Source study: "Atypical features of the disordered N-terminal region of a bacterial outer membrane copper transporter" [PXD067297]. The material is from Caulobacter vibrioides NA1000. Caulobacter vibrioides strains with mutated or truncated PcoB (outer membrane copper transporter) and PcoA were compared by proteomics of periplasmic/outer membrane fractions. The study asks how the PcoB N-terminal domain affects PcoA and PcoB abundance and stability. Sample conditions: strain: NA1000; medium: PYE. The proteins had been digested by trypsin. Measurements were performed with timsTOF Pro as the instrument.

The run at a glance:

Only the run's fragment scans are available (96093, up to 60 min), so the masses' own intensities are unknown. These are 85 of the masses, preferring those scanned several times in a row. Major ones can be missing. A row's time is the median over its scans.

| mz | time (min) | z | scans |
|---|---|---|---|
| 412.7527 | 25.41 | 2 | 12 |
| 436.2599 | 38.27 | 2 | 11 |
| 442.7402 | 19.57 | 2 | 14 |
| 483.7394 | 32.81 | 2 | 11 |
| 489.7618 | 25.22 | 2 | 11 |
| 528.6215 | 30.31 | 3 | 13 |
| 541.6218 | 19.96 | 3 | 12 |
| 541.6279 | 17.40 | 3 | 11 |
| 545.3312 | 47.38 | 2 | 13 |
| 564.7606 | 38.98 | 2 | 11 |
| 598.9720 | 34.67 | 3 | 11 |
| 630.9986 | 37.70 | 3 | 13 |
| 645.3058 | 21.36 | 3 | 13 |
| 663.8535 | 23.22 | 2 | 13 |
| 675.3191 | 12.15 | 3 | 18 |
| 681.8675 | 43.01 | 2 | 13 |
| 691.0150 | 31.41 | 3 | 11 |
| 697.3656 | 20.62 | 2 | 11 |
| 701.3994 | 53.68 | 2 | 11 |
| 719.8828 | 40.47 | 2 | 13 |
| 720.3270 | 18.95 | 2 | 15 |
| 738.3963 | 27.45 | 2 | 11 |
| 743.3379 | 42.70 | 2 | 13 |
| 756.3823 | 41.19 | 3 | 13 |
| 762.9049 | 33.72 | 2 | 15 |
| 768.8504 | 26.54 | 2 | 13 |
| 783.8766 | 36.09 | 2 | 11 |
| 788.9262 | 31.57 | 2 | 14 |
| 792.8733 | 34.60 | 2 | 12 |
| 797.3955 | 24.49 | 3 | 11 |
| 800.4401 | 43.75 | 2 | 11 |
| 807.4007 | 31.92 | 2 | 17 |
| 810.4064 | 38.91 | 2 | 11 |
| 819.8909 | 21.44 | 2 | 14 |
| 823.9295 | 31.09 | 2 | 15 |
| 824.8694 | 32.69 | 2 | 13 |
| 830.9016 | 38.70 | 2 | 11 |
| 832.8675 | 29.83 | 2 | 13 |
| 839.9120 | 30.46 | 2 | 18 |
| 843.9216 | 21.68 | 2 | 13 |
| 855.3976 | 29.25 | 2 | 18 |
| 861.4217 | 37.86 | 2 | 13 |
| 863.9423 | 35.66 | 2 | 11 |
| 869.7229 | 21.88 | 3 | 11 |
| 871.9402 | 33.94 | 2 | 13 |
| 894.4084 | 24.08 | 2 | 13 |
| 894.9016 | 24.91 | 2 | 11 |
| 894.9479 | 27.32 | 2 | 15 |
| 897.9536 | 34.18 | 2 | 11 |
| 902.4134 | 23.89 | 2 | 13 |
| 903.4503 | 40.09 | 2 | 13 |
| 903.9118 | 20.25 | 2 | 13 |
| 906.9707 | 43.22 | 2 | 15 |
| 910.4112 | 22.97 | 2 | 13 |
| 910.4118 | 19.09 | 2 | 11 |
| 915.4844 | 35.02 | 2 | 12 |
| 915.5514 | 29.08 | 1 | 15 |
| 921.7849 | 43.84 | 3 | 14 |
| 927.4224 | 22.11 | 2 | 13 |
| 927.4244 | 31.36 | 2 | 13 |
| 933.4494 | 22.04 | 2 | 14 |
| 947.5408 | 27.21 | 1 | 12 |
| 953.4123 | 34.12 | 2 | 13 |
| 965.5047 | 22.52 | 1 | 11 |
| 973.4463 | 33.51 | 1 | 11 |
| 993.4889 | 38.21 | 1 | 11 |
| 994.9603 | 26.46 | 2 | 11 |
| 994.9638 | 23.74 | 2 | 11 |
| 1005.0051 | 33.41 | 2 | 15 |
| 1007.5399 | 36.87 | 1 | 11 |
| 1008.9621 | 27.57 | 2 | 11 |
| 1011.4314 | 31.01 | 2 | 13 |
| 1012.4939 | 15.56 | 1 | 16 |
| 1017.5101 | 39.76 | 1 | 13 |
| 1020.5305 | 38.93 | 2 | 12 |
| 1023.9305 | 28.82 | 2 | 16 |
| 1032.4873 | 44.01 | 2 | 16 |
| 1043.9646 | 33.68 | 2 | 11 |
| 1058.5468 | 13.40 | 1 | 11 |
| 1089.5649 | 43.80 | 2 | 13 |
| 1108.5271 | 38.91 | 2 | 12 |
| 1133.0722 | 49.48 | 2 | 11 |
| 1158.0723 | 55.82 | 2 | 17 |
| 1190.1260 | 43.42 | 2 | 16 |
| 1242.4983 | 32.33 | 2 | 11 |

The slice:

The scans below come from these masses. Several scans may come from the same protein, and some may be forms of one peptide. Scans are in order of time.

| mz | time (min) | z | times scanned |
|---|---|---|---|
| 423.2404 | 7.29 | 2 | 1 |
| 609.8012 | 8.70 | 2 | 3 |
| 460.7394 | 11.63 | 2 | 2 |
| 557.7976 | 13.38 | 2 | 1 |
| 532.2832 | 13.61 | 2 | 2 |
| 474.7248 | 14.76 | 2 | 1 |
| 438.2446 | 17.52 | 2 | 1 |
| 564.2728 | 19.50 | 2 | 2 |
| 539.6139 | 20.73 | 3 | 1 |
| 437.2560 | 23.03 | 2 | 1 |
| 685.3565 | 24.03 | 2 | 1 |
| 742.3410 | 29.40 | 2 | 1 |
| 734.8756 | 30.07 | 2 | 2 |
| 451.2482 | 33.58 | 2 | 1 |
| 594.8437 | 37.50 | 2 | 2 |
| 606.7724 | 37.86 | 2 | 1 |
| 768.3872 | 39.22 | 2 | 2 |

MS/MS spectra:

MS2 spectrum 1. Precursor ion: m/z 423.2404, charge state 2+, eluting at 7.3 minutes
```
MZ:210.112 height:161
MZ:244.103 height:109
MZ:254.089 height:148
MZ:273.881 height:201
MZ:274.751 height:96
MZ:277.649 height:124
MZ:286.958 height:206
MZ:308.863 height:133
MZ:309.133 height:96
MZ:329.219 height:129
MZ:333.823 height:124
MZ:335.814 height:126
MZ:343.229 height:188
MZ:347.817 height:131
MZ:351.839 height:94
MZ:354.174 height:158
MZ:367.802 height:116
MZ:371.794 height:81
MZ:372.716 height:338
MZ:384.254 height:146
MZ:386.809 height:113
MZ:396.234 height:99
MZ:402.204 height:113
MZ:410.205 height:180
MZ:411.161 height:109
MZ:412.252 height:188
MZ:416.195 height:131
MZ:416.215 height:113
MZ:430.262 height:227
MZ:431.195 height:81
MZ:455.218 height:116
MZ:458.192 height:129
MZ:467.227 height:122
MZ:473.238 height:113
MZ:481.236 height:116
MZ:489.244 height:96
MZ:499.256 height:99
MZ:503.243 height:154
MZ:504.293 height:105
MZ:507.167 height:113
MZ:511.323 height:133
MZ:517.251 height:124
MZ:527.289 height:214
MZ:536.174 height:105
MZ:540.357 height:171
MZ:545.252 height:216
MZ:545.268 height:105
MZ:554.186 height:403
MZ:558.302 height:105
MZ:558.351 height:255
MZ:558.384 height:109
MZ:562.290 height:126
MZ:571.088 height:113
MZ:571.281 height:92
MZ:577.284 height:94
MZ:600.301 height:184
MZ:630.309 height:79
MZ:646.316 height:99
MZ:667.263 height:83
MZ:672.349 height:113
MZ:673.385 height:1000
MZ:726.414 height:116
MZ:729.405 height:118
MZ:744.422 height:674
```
Top candidate: TADKSPVK (prob. 0.99)
Protein: Ribonuclease H (rnhA, B8H4W7)
Ions assigned: {"343.229": "y3+", "372.716": "y7++", "412.252": "y4-H2O+", "416.215": "b4+", "430.262": "y4+", "503.243": "b5+", "540.357": "y5-H2O+", "558.351": "y5+", "600.301": "b6+", "673.385": "y6+", "726.414": "y7-H2O+", "744.422": "y7+"}

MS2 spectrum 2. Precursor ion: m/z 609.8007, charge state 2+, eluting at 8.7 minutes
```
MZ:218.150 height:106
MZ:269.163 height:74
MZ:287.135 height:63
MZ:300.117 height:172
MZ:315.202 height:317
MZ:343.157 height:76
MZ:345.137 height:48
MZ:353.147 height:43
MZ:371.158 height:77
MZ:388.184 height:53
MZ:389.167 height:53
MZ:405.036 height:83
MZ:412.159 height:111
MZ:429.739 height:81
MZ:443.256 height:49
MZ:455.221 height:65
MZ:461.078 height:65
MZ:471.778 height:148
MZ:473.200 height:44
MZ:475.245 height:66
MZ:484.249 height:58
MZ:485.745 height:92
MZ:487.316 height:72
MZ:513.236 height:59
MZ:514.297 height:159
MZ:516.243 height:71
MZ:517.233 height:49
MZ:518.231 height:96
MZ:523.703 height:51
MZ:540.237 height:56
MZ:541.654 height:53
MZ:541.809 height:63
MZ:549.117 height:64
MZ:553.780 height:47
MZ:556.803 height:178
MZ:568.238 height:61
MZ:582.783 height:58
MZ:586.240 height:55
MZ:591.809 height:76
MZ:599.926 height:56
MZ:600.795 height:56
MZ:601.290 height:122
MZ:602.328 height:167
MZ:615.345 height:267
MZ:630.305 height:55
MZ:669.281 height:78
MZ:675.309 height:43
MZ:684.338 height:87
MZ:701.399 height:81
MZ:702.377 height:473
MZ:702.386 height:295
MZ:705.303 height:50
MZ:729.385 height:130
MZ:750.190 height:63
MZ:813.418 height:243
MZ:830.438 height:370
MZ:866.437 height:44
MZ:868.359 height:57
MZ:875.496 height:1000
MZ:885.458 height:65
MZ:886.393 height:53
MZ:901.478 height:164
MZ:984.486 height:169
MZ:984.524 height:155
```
Top candidate: ESTAQSTAQPAK (prob. 0.99)
Protein: Glucan 1,4-beta-glucosidase (CCNA_00839, A0A0H3C7X7)
Ions assigned: {"218.150": "y2+", "287.135": "internal AQS", "300.117": "b3-H2O+", "315.202": "y3+", "371.158": "b4-H2O+", "388.184": "internal STAQ", "389.167": "b4+", "443.256": "y4+", "514.297": "y5+", "586.240": "b6-H2O+", "600.795": "precursor-H2O++", "601.290": "precursor-NH3++", "615.345": "y6+", "702.377": "y7+", "705.303": "b7+", "813.418": "y8-NH3+", "830.438": "y8+", "886.393": "b9-H2O+", "901.478": "y9+"}

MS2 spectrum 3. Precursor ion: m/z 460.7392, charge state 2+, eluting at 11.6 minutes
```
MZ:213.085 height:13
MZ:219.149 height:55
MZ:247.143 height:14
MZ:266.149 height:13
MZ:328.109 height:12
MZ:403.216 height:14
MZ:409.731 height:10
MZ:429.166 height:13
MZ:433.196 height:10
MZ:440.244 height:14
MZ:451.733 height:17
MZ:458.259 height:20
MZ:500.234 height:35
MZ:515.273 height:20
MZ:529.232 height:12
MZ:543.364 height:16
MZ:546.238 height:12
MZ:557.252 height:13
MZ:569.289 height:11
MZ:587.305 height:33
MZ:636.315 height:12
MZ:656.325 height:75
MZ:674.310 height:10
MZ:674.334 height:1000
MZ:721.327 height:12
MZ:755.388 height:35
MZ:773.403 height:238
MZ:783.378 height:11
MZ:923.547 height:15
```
Top candidate: no peptide assigned

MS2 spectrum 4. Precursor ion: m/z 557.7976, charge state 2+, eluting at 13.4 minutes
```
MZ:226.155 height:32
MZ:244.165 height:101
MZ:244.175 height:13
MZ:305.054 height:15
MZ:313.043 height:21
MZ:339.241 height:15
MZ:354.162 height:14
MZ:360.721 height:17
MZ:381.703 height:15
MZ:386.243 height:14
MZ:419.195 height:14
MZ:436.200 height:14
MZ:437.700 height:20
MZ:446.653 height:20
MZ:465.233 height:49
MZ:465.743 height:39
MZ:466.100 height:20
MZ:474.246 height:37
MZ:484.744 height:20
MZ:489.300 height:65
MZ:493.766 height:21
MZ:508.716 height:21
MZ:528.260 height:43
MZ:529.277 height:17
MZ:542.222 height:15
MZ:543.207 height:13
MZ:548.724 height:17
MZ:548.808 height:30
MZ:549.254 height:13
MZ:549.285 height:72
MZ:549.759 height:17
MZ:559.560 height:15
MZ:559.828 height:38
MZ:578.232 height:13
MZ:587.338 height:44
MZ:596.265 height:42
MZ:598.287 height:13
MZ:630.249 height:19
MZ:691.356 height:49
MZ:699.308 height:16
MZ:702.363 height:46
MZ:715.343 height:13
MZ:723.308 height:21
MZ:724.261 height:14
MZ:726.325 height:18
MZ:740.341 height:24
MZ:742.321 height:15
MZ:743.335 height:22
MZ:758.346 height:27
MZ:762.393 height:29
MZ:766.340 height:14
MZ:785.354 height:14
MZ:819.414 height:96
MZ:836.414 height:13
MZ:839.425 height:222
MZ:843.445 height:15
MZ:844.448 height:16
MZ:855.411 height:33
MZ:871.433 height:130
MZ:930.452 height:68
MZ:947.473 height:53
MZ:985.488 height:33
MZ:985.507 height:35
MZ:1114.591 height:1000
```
Top candidate: KFHDETLPK (prob. 0.99)
Protein: Phosphomethylpyrimidine synthase (thiC, B8GX84)
Ions assigned: {"226.155": "y2-H2O+", "244.165": "y2+", "339.241": "y3-H2O+", "484.744": "b8++", "528.260": "b4+", "549.285": "precursor-NH3++", "587.338": "y5+", "702.363": "y6+", "740.341": "b6-H2O+", "758.346": "b6+", "839.425": "y7+", "871.433": "b7+", "1114.591": "precursor+"}

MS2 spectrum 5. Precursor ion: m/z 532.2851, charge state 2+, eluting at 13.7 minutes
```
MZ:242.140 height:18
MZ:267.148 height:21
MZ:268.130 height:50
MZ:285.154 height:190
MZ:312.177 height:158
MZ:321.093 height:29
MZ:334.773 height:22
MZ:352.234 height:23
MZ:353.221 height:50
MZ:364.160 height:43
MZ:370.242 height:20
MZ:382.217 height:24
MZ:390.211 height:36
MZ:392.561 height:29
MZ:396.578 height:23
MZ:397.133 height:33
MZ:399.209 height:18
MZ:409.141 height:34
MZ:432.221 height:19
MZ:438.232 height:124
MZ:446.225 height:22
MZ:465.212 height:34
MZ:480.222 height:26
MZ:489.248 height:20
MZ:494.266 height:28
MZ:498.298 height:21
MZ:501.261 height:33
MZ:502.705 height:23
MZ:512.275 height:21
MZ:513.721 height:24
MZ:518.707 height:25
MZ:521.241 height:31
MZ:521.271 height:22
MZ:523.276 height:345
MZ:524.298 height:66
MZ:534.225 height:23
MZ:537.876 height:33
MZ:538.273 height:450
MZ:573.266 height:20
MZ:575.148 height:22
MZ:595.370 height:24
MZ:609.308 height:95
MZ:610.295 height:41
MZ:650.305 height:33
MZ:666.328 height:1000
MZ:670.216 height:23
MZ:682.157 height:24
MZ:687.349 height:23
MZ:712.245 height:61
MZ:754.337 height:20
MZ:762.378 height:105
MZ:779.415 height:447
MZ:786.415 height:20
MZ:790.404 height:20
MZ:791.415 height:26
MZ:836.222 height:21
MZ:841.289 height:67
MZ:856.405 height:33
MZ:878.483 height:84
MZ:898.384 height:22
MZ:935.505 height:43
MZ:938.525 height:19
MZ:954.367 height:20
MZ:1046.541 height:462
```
Top candidate: QGVIGAPEHR (prob. 0.99)
Protein: Glucan 1,4-beta-glucosidase (CCNA_00839, A0A0H3C7X7)
Ions assigned: {"268.130": "b3-NH3+", "285.154": "b3+", "312.177": "y2+", "364.160": "internal PEH", "390.211": "y7++", "438.232": "b5-NH3+", "521.241": "y4-NH3+", "523.276": "precursor-H2O++", "538.273": "y4+", "609.308": "y5+", "666.328": "y6+", "779.415": "y7+", "878.483": "y8+", "935.505": "y9+"}

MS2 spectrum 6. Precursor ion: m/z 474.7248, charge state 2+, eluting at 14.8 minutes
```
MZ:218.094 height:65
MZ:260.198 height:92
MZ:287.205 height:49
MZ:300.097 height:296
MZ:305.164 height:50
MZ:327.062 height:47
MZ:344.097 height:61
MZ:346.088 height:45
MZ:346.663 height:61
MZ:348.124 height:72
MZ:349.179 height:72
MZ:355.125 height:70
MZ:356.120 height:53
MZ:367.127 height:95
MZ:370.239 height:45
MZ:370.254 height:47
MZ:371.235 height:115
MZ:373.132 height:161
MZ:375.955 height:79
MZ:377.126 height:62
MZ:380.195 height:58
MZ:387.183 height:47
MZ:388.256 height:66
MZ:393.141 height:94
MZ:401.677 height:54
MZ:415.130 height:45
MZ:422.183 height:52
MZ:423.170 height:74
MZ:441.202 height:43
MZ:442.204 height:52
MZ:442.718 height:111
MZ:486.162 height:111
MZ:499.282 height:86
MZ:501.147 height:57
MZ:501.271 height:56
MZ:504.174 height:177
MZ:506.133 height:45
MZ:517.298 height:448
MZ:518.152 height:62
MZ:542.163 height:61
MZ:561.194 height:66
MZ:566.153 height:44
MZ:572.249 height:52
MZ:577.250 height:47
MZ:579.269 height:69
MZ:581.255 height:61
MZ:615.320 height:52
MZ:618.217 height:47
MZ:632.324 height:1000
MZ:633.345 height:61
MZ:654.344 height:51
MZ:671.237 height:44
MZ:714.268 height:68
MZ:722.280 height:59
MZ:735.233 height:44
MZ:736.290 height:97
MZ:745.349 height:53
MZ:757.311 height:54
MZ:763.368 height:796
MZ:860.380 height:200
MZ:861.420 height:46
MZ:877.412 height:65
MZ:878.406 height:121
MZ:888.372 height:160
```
Top candidate: ANMDEQLK (prob. 0.99)
Protein: Phosphomethylpyrimidine synthase (thiC, B8GX84)
Ions assigned: {"260.198": "y2+", "300.097": "b3-NH3+", "371.235": "y3-NH3+", "388.256": "y3+", "415.130": "b4-NH3+", "499.282": "y4-H2O+", "504.174": "internal MDEQ", "517.298": "y4+", "561.194": "b5+", "632.324": "y5+", "671.237": "b6-H2O+", "745.349": "y6-H2O+", "763.368": "y6+", "860.380": "y7-NH3+", "877.412": "y7+"}

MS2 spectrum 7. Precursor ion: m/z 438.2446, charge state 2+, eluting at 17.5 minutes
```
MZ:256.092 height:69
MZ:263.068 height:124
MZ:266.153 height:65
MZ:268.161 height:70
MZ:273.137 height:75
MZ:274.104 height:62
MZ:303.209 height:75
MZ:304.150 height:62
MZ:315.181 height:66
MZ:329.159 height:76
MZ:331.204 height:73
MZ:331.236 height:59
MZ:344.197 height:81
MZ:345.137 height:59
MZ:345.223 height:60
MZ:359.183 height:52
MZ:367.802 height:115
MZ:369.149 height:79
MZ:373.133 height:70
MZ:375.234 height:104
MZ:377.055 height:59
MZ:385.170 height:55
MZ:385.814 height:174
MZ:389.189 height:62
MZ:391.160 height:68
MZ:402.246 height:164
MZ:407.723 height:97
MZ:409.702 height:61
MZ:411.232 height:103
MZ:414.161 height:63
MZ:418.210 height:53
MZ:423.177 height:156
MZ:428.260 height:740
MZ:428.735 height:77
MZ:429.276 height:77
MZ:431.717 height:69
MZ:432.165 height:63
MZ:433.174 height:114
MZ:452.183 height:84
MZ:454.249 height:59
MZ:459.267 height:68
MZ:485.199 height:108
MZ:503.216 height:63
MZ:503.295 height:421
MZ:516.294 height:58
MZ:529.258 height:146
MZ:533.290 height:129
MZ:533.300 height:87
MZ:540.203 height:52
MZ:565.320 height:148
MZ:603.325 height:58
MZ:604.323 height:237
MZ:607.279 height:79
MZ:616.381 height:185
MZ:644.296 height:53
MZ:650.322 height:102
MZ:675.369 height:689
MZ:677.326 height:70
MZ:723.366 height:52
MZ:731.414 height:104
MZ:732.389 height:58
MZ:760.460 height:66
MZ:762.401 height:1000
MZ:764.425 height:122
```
Top candidate: ISAASDALK (prob. 0.99)
Protein: MerR-family transcriptional regulator (CCNA_02822, A0A0H3CAT0)
Ions assigned: {"256.092": "internal ASD-H2O", "274.104": "internal ASD", "331.236": "y3+", "533.290": "y5+", "604.323": "y6+", "675.369": "y7+", "762.401": "y8+"}

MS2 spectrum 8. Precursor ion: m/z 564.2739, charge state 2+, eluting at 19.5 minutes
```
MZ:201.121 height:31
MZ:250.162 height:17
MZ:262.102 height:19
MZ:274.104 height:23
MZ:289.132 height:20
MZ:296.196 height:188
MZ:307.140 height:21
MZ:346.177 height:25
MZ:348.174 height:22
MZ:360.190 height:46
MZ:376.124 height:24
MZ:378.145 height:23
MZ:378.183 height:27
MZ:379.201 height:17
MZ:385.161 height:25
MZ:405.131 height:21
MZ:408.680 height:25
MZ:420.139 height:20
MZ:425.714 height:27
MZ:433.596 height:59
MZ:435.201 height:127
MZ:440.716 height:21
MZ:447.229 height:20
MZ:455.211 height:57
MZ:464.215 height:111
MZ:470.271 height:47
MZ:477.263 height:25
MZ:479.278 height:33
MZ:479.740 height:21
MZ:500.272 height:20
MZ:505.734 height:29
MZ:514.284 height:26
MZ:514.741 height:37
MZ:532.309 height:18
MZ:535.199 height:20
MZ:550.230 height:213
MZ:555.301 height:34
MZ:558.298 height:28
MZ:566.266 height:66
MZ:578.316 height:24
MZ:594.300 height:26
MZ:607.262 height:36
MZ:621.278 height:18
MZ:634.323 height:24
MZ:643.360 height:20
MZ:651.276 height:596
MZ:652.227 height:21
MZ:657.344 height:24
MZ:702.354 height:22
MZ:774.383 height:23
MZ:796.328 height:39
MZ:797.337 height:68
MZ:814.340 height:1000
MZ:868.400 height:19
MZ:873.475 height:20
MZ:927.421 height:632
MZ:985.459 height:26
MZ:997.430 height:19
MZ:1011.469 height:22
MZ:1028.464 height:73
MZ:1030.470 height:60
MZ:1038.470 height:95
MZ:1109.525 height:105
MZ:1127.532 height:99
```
Top candidate: VTIYTDGAC(+57.02)K (prob. 0.99)
Protein: Ribonuclease H (rnhA, B8H4W7)
Ions assigned: {"201.121": "b2+", "274.104": "internal TDG", "289.132": "y2-H2O+", "296.196": "b3-H2O+", "307.140": "y2+", "378.183": "y3+", "435.201": "y4+", "455.211": "y8-H2O++", "464.215": "y8++", "477.263": "b4+", "505.734": "y9-H2O++", "514.741": "y9++", "550.230": "y5+", "578.316": "b5+", "651.276": "y6+", "796.328": "y7-H2O+", "814.340": "y7+", "927.421": "y8+", "1028.464": "y9+", "1127.532": "precursor+"}

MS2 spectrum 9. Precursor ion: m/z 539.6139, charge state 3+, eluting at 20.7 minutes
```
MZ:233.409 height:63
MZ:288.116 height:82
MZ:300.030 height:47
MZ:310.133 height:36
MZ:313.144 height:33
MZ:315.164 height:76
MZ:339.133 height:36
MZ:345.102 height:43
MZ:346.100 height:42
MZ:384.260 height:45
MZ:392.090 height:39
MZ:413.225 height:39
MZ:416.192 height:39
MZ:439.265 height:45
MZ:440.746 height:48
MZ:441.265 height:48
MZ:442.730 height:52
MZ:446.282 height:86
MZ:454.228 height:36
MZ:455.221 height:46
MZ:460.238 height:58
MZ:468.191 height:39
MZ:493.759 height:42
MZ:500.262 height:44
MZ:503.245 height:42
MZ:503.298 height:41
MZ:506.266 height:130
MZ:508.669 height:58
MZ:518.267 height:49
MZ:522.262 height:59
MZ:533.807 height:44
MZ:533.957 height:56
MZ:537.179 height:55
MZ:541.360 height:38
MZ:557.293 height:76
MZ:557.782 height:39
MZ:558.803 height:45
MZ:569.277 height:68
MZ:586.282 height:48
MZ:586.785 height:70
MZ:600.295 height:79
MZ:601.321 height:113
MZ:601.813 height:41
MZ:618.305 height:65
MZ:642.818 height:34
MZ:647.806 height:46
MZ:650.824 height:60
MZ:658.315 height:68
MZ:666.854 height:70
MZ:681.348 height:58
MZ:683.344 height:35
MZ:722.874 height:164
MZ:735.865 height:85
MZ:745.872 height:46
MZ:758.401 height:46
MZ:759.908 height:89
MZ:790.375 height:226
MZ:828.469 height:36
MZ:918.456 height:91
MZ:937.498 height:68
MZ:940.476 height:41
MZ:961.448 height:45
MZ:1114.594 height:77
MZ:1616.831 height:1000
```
Against scan 1, this peptide measures about 771.35 Da heavier. The peaks in common include that scan's b5+ and b6+. Moved by the same mass, divided by the ion's charge: that scan's y3+ to 1114.594 (y9+ here), y7++ to 758.401 (y13++ here).
Top candidate: TADKSPVKNDDLWK (prob. 0.99)
Protein: Ribonuclease H (rnhA, B8H4W7)
Ions assigned: {"288.116": "b3+", "315.164": "internal ADK", "345.102": "internal NDD", "439.265": "internal PVKN", "446.282": "y3+", "500.262": "y8-H2O++", "503.245": "b5+", "586.282": "b11++", "600.295": "b6+", "601.321": "y10++", "642.818": "b12++", "658.315": "y5-H2O+", "681.348": "b7-H2O+", "722.874": "y12++", "735.865": "b13++", "758.401": "y13++", "790.375": "y6+", "918.456": "y7+", "1114.594": "y9+", "1616.831": "precursor+"}

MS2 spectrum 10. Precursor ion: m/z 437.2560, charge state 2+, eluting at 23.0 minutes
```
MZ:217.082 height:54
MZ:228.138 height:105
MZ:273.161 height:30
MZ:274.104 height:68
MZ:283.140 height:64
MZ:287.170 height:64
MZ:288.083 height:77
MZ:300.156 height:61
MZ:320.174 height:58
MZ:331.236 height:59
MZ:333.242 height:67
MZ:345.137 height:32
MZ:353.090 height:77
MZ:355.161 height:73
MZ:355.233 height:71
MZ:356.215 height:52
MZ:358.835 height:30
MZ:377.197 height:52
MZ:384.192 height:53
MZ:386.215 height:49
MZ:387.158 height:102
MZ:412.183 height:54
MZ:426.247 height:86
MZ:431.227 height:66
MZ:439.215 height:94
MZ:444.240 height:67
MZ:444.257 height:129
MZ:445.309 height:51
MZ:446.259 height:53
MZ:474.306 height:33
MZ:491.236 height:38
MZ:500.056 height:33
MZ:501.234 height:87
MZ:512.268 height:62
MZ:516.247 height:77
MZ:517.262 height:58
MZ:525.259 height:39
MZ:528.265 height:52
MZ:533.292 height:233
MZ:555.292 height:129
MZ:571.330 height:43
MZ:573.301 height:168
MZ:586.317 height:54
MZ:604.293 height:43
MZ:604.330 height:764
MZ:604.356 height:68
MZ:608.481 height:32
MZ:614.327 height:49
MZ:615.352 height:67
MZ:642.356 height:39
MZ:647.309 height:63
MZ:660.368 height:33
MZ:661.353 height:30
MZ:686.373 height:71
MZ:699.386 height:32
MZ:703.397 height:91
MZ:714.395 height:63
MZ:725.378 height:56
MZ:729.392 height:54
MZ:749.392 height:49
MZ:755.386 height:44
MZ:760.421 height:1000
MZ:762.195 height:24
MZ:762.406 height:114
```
Top candidate: IGVASDALK (prob. 0.99)
Protein: MerR-family transcriptional regulator (CCNA_02822, A0A0H3CAT0)
Ions assigned: {"274.104": "internal ASD", "300.156": "internal DAL", "331.236": "y3+", "345.137": "internal ASDA", "446.259": "y4+", "525.259": "b6-H2O+", "533.292": "y5+", "586.317": "y6-H2O+", "604.330": "y6+", "686.373": "y7-NH3+", "703.397": "y7+", "760.421": "y8+"}

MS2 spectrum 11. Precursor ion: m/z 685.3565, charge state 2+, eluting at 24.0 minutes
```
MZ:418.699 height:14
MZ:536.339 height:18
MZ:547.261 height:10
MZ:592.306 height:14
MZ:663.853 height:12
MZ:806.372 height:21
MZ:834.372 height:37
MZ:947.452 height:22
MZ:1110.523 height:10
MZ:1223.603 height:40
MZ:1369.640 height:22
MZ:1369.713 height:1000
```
Top candidate: FREQGSEIYLK (prob. 0.90)
Protein: Phosphomethylpyrimidine synthase (thiC, B8GX84)
Ions assigned: {"536.339": "y4+", "547.261": "b9-NH3++", "806.372": "a7+", "834.372": "b7+", "947.452": "b8+", "1110.523": "b9+", "1223.603": "b10+", "1369.713": "precursor+"}

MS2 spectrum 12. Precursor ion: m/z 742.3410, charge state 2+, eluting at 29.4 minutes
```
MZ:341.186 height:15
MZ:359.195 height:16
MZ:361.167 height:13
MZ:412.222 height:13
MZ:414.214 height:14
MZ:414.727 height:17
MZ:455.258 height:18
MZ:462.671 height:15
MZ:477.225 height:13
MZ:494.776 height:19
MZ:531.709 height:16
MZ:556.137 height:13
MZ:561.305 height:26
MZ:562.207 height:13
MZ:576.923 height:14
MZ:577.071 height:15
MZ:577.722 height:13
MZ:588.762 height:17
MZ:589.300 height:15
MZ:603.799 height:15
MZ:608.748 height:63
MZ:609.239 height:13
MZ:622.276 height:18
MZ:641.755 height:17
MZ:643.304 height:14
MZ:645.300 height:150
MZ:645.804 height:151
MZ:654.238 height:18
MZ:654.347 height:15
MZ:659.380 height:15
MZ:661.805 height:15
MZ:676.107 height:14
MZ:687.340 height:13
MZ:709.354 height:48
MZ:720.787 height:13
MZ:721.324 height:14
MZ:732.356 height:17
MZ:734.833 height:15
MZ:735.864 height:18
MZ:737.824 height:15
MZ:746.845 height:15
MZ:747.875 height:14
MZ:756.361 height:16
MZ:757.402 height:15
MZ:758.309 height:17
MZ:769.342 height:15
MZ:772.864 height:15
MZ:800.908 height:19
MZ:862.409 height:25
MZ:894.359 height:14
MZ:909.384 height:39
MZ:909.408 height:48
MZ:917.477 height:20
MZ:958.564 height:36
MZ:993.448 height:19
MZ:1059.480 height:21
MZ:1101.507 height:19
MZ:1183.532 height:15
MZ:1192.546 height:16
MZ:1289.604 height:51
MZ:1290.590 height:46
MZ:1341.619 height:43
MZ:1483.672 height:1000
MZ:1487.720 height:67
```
Top candidate: GHPGAAMWDDAISR (prob. 0.90)
Protein: Phosphomethylpyrimidine synthase (thiC, B8GX84)
Ions assigned: {"561.305": "y5+", "622.276": "b7+", "645.300": "y12++", "645.804": "y12++ 13C", "862.409": "y7+", "993.448": "y8+", "1192.546": "y11+", "1289.604": "y12+", "1483.672": "precursor+"}

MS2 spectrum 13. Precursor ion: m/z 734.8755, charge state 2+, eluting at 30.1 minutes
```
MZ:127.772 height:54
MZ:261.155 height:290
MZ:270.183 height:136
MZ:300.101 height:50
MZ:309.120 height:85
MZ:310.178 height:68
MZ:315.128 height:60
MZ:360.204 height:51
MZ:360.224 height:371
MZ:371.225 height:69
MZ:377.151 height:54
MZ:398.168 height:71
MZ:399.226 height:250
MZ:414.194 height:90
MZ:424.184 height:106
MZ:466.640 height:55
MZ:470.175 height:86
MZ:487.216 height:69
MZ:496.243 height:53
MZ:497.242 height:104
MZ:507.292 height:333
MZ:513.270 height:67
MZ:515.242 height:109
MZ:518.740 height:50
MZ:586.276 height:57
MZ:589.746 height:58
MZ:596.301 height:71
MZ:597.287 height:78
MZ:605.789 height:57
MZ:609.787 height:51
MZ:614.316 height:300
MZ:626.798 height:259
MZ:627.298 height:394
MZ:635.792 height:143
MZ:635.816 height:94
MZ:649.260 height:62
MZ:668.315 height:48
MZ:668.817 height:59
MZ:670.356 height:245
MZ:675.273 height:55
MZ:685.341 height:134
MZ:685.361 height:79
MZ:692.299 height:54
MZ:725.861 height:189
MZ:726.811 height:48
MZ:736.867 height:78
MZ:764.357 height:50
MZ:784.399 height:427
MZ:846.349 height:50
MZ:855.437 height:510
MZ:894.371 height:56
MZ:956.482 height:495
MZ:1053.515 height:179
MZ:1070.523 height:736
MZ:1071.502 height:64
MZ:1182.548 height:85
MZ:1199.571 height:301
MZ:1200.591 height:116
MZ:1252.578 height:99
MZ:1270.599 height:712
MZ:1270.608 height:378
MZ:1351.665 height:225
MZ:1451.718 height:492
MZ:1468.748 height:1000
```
Top candidate: VVAENTANYFVGGK (prob. 0.99)
Protein: Glucan 1,4-beta-glucosidase (CCNA_00839, A0A0H3C7X7)
Ions assigned: {"261.155": "y3+", "270.183": "b3+", "315.128": "internal AEN", "360.224": "y4+", "399.226": "b4+", "496.243": "b5-NH3+", "507.292": "y5+", "513.270": "b5+", "596.301": "b6-H2O+", "597.287": "b6-NH3+", "614.316": "b6+", "626.798": "y12-H2O++", "627.298": "y12-NH3++", "635.816": "y12++", "670.356": "y6+", "685.341": "y13++", "685.361": "b7+", "725.861": "precursor-H2O++", "784.399": "y7+", "855.437": "y8+", "956.482": "y9+", "1053.515": "y10-NH3+", "1070.523": "y10+", "1182.548": "y11-NH3+", "1199.571": "y11+", "1270.608": "y12+", "1351.665": "y13-H2O+", "1468.748": "precursor+"}

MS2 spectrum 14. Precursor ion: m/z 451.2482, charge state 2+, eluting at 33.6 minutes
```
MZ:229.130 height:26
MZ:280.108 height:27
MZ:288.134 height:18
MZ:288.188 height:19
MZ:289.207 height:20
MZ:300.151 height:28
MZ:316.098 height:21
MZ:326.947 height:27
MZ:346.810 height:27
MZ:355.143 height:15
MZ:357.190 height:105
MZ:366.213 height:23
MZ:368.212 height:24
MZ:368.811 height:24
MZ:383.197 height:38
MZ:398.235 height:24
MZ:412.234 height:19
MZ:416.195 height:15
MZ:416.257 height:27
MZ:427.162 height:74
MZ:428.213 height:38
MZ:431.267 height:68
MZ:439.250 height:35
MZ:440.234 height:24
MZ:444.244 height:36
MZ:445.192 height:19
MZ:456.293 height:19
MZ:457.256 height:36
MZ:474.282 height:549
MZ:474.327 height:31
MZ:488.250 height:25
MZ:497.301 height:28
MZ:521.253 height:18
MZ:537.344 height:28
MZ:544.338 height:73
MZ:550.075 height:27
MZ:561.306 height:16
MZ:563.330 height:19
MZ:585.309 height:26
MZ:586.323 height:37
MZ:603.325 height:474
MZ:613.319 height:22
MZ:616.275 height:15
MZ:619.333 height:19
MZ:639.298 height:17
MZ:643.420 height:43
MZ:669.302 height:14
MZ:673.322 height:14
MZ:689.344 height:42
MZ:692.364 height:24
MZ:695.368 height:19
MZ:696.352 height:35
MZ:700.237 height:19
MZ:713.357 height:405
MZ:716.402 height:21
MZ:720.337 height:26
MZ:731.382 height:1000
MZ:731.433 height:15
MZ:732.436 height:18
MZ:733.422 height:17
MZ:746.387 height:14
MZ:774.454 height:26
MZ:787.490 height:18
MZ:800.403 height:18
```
Top candidate: GIQEWIR (prob. 0.70) or something unlisted (prob. 0.30)
Protein: Ribonuclease H (rnhA, B8H4W7), if the peptide is right
Ions assigned: {"357.190": "y5-H2O++", "428.213": "b4+", "457.256": "y3-NH3+", "474.282": "y3+", "585.309": "y4-H2O+", "603.325": "y4+", "731.382": "y5+"}

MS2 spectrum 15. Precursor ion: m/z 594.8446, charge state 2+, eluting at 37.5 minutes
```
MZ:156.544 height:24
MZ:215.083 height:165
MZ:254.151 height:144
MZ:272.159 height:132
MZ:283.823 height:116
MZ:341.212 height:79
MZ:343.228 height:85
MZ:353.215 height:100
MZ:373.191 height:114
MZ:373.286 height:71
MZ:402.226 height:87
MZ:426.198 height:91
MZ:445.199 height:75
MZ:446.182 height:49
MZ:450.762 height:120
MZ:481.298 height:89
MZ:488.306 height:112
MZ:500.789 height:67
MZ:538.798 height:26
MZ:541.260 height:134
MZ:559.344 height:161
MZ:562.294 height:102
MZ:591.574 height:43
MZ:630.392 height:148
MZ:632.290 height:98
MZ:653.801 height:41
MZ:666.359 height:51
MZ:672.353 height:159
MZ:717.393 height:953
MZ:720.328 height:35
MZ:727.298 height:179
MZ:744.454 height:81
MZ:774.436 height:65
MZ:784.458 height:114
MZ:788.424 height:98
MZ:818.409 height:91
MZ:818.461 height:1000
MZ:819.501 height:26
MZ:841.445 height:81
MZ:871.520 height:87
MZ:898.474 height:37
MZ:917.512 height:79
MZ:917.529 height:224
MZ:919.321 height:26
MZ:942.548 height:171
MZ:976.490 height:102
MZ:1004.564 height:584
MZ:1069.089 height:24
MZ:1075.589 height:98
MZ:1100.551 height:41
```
Top candidate: LASVTSAADILK (prob. 0.99)
Protein: MerR-family transcriptional regulator (CCNA_02822, A0A0H3CAT0)
Ions assigned: {"254.151": "b3-H2O+", "272.159": "b3+", "353.215": "b4-H2O+", "373.286": "y3+", "450.762": "y9-NH3++", "488.306": "y4+", "559.344": "y5+", "630.392": "y6+", "818.461": "y8+", "917.529": "y9+", "1004.564": "y10+", "1075.589": "y11+"}

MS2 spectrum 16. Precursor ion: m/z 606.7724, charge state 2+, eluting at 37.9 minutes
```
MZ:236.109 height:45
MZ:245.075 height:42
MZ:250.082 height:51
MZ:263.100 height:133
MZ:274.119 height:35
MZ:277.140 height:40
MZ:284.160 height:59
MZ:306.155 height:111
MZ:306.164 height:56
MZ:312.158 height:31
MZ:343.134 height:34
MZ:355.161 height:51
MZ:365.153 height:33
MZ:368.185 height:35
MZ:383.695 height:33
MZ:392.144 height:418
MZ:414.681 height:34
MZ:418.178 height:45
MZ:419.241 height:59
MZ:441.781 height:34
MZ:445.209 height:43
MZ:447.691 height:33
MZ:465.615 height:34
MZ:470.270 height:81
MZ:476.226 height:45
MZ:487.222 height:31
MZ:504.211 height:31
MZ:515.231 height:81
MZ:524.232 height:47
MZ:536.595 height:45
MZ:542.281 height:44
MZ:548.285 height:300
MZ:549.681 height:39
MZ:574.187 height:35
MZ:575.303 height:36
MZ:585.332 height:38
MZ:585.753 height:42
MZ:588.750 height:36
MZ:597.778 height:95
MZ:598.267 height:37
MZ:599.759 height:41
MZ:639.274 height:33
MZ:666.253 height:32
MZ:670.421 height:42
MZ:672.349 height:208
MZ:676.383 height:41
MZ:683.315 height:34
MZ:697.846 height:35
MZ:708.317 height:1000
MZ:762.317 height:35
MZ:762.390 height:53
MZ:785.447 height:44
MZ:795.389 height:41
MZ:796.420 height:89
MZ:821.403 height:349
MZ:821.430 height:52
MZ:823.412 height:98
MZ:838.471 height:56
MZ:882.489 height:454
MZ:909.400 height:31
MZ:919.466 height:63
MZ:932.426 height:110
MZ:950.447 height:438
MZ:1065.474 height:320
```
Top candidate: FDEIC(+57.02)EIMR (prob. 0.99)
Protein: Phosphomethylpyrimidine synthase (thiC, B8GX84)
Ions assigned: {"245.075": "internal DE", "263.100": "b2+", "274.119": "internal IC(+57.02)", "306.155": "y2+", "392.144": "b3+", "419.241": "y3+", "487.222": "b4-H2O+", "524.232": "y8-H2O++", "548.285": "y4+", "597.778": "precursor-H2O++", "598.267": "precursor-NH3++", "708.317": "y5+", "821.403": "y6+", "932.426": "y7-H2O+", "950.447": "y7+", "1065.474": "y8+"}

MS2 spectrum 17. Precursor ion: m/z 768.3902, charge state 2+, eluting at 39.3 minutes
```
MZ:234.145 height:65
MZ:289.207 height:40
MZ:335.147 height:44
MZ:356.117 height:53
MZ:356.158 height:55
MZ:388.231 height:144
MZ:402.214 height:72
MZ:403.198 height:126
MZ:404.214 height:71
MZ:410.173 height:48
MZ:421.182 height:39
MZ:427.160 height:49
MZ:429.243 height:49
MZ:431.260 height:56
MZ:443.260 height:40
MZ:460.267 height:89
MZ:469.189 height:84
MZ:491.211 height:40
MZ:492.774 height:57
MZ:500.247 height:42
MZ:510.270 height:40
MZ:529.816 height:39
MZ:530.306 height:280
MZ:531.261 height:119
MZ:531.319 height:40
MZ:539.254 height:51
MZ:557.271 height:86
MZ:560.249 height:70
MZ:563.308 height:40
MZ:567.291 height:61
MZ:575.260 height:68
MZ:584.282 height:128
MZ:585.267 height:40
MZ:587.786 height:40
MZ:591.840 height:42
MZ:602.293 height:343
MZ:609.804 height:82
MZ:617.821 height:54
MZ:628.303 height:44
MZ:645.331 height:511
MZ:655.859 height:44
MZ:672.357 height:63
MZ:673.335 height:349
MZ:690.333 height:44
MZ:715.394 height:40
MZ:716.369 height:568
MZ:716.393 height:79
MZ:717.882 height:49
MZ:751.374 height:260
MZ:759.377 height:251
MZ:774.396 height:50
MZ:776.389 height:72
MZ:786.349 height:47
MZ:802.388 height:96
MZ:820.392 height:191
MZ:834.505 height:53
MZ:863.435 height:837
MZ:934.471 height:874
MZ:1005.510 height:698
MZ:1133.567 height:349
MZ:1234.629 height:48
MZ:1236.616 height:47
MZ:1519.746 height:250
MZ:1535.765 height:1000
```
Top candidate: MGLTQAAFADAAGVGR (prob. 0.99)
Protein: MerR-family transcriptional regulator (CCNA_02822, A0A0H3CAT0)
Ions assigned: {"388.231": "y4+", "403.198": "b4+", "530.306": "y6+", "531.261": "b5+", "567.291": "y12++", "584.282": "b6-H2O+", "585.267": "b6-NH3+", "602.293": "b6+", "617.821": "y13++", "628.303": "y7-NH3+", "645.331": "y7+", "673.335": "b7+", "716.369": "y8+", "759.377": "precursor-H2O++", "802.388": "b8-H2O+", "820.392": "b8+", "863.435": "y9+", "934.471": "y10+", "1005.510": "y11+", "1133.567": "y12+", "1234.629": "y13+", "1535.765": "precursor+"}

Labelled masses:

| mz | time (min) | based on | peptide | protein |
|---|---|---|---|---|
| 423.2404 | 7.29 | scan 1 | TADKSPVK | rnhA |
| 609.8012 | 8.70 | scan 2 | ESTAQSTAQPAK | Glucan 1,4-beta-glucosidase (A0A0H3C7X7) |
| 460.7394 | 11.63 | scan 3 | unassigned | - |
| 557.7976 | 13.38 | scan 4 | KFHDETLPK | thiC |
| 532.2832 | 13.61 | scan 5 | QGVIGAPEHR | Glucan 1,4-beta-glucosidase (A0A0H3C7X7) |
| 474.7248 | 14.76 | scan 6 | ANMDEQLK | thiC |
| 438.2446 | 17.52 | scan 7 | ISAASDALK | MerR-family transcriptional regulator (A0A0H3CAT0) |
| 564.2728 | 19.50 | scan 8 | VTIYTDGAC(+57.02)K | rnhA |
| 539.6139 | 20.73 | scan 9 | TADKSPVKNDDLWK | rnhA |
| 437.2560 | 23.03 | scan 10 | IGVASDALK | MerR-family transcriptional regulator (A0A0H3CAT0) |
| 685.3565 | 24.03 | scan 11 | FREQGSEIYLK | thiC |
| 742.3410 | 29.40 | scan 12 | GHPGAAMWDDAISR | thiC |
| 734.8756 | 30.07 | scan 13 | VVAENTANYFVGGK | Glucan 1,4-beta-glucosidase (A0A0H3C7X7) |
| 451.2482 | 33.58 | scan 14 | GIQEWIR (uncertain) | rnhA, if the peptide is right |
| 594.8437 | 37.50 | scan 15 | LASVTSAADILK | MerR-family transcriptional regulator (A0A0H3CAT0) |
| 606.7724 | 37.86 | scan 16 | FDEIC(+57.02)EIMR | thiC |
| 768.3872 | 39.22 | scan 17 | MGLTQAAFADAAGVGR | MerR-family transcriptional regulator (A0A0H3CAT0) |

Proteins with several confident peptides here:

- Scans 1, 8 and 9: 3 peptides of Ribonuclease H (rnhA, B8H4W7). These scans cover residues 5-14 and 92-105 of its 149 residues. Scan 14 may belong here too.
- Scans 2, 5 and 13: 3 peptides of Glucan 1,4-beta-glucosidase (CCNA_00839, A0A0H3C7X7). These scans cover residues 26-37, 409-418 and 660-673 of its 826 residues.
- Scans 4, 6, 11, 12 and 16: 5 peptides of Phosphomethylpyrimidine synthase (thiC, B8GX84). These scans cover residues 356-364, 425-432, 509-522, 544-552 and 600-610 of its 612 residues.
- Scans 7, 10, 15 and 17: 4 peptides of MerR-family transcriptional regulator (CCNA_02822, A0A0H3CAT0). These scans cover residues 64-72, 115-135 and 235-250 of its 284 residues.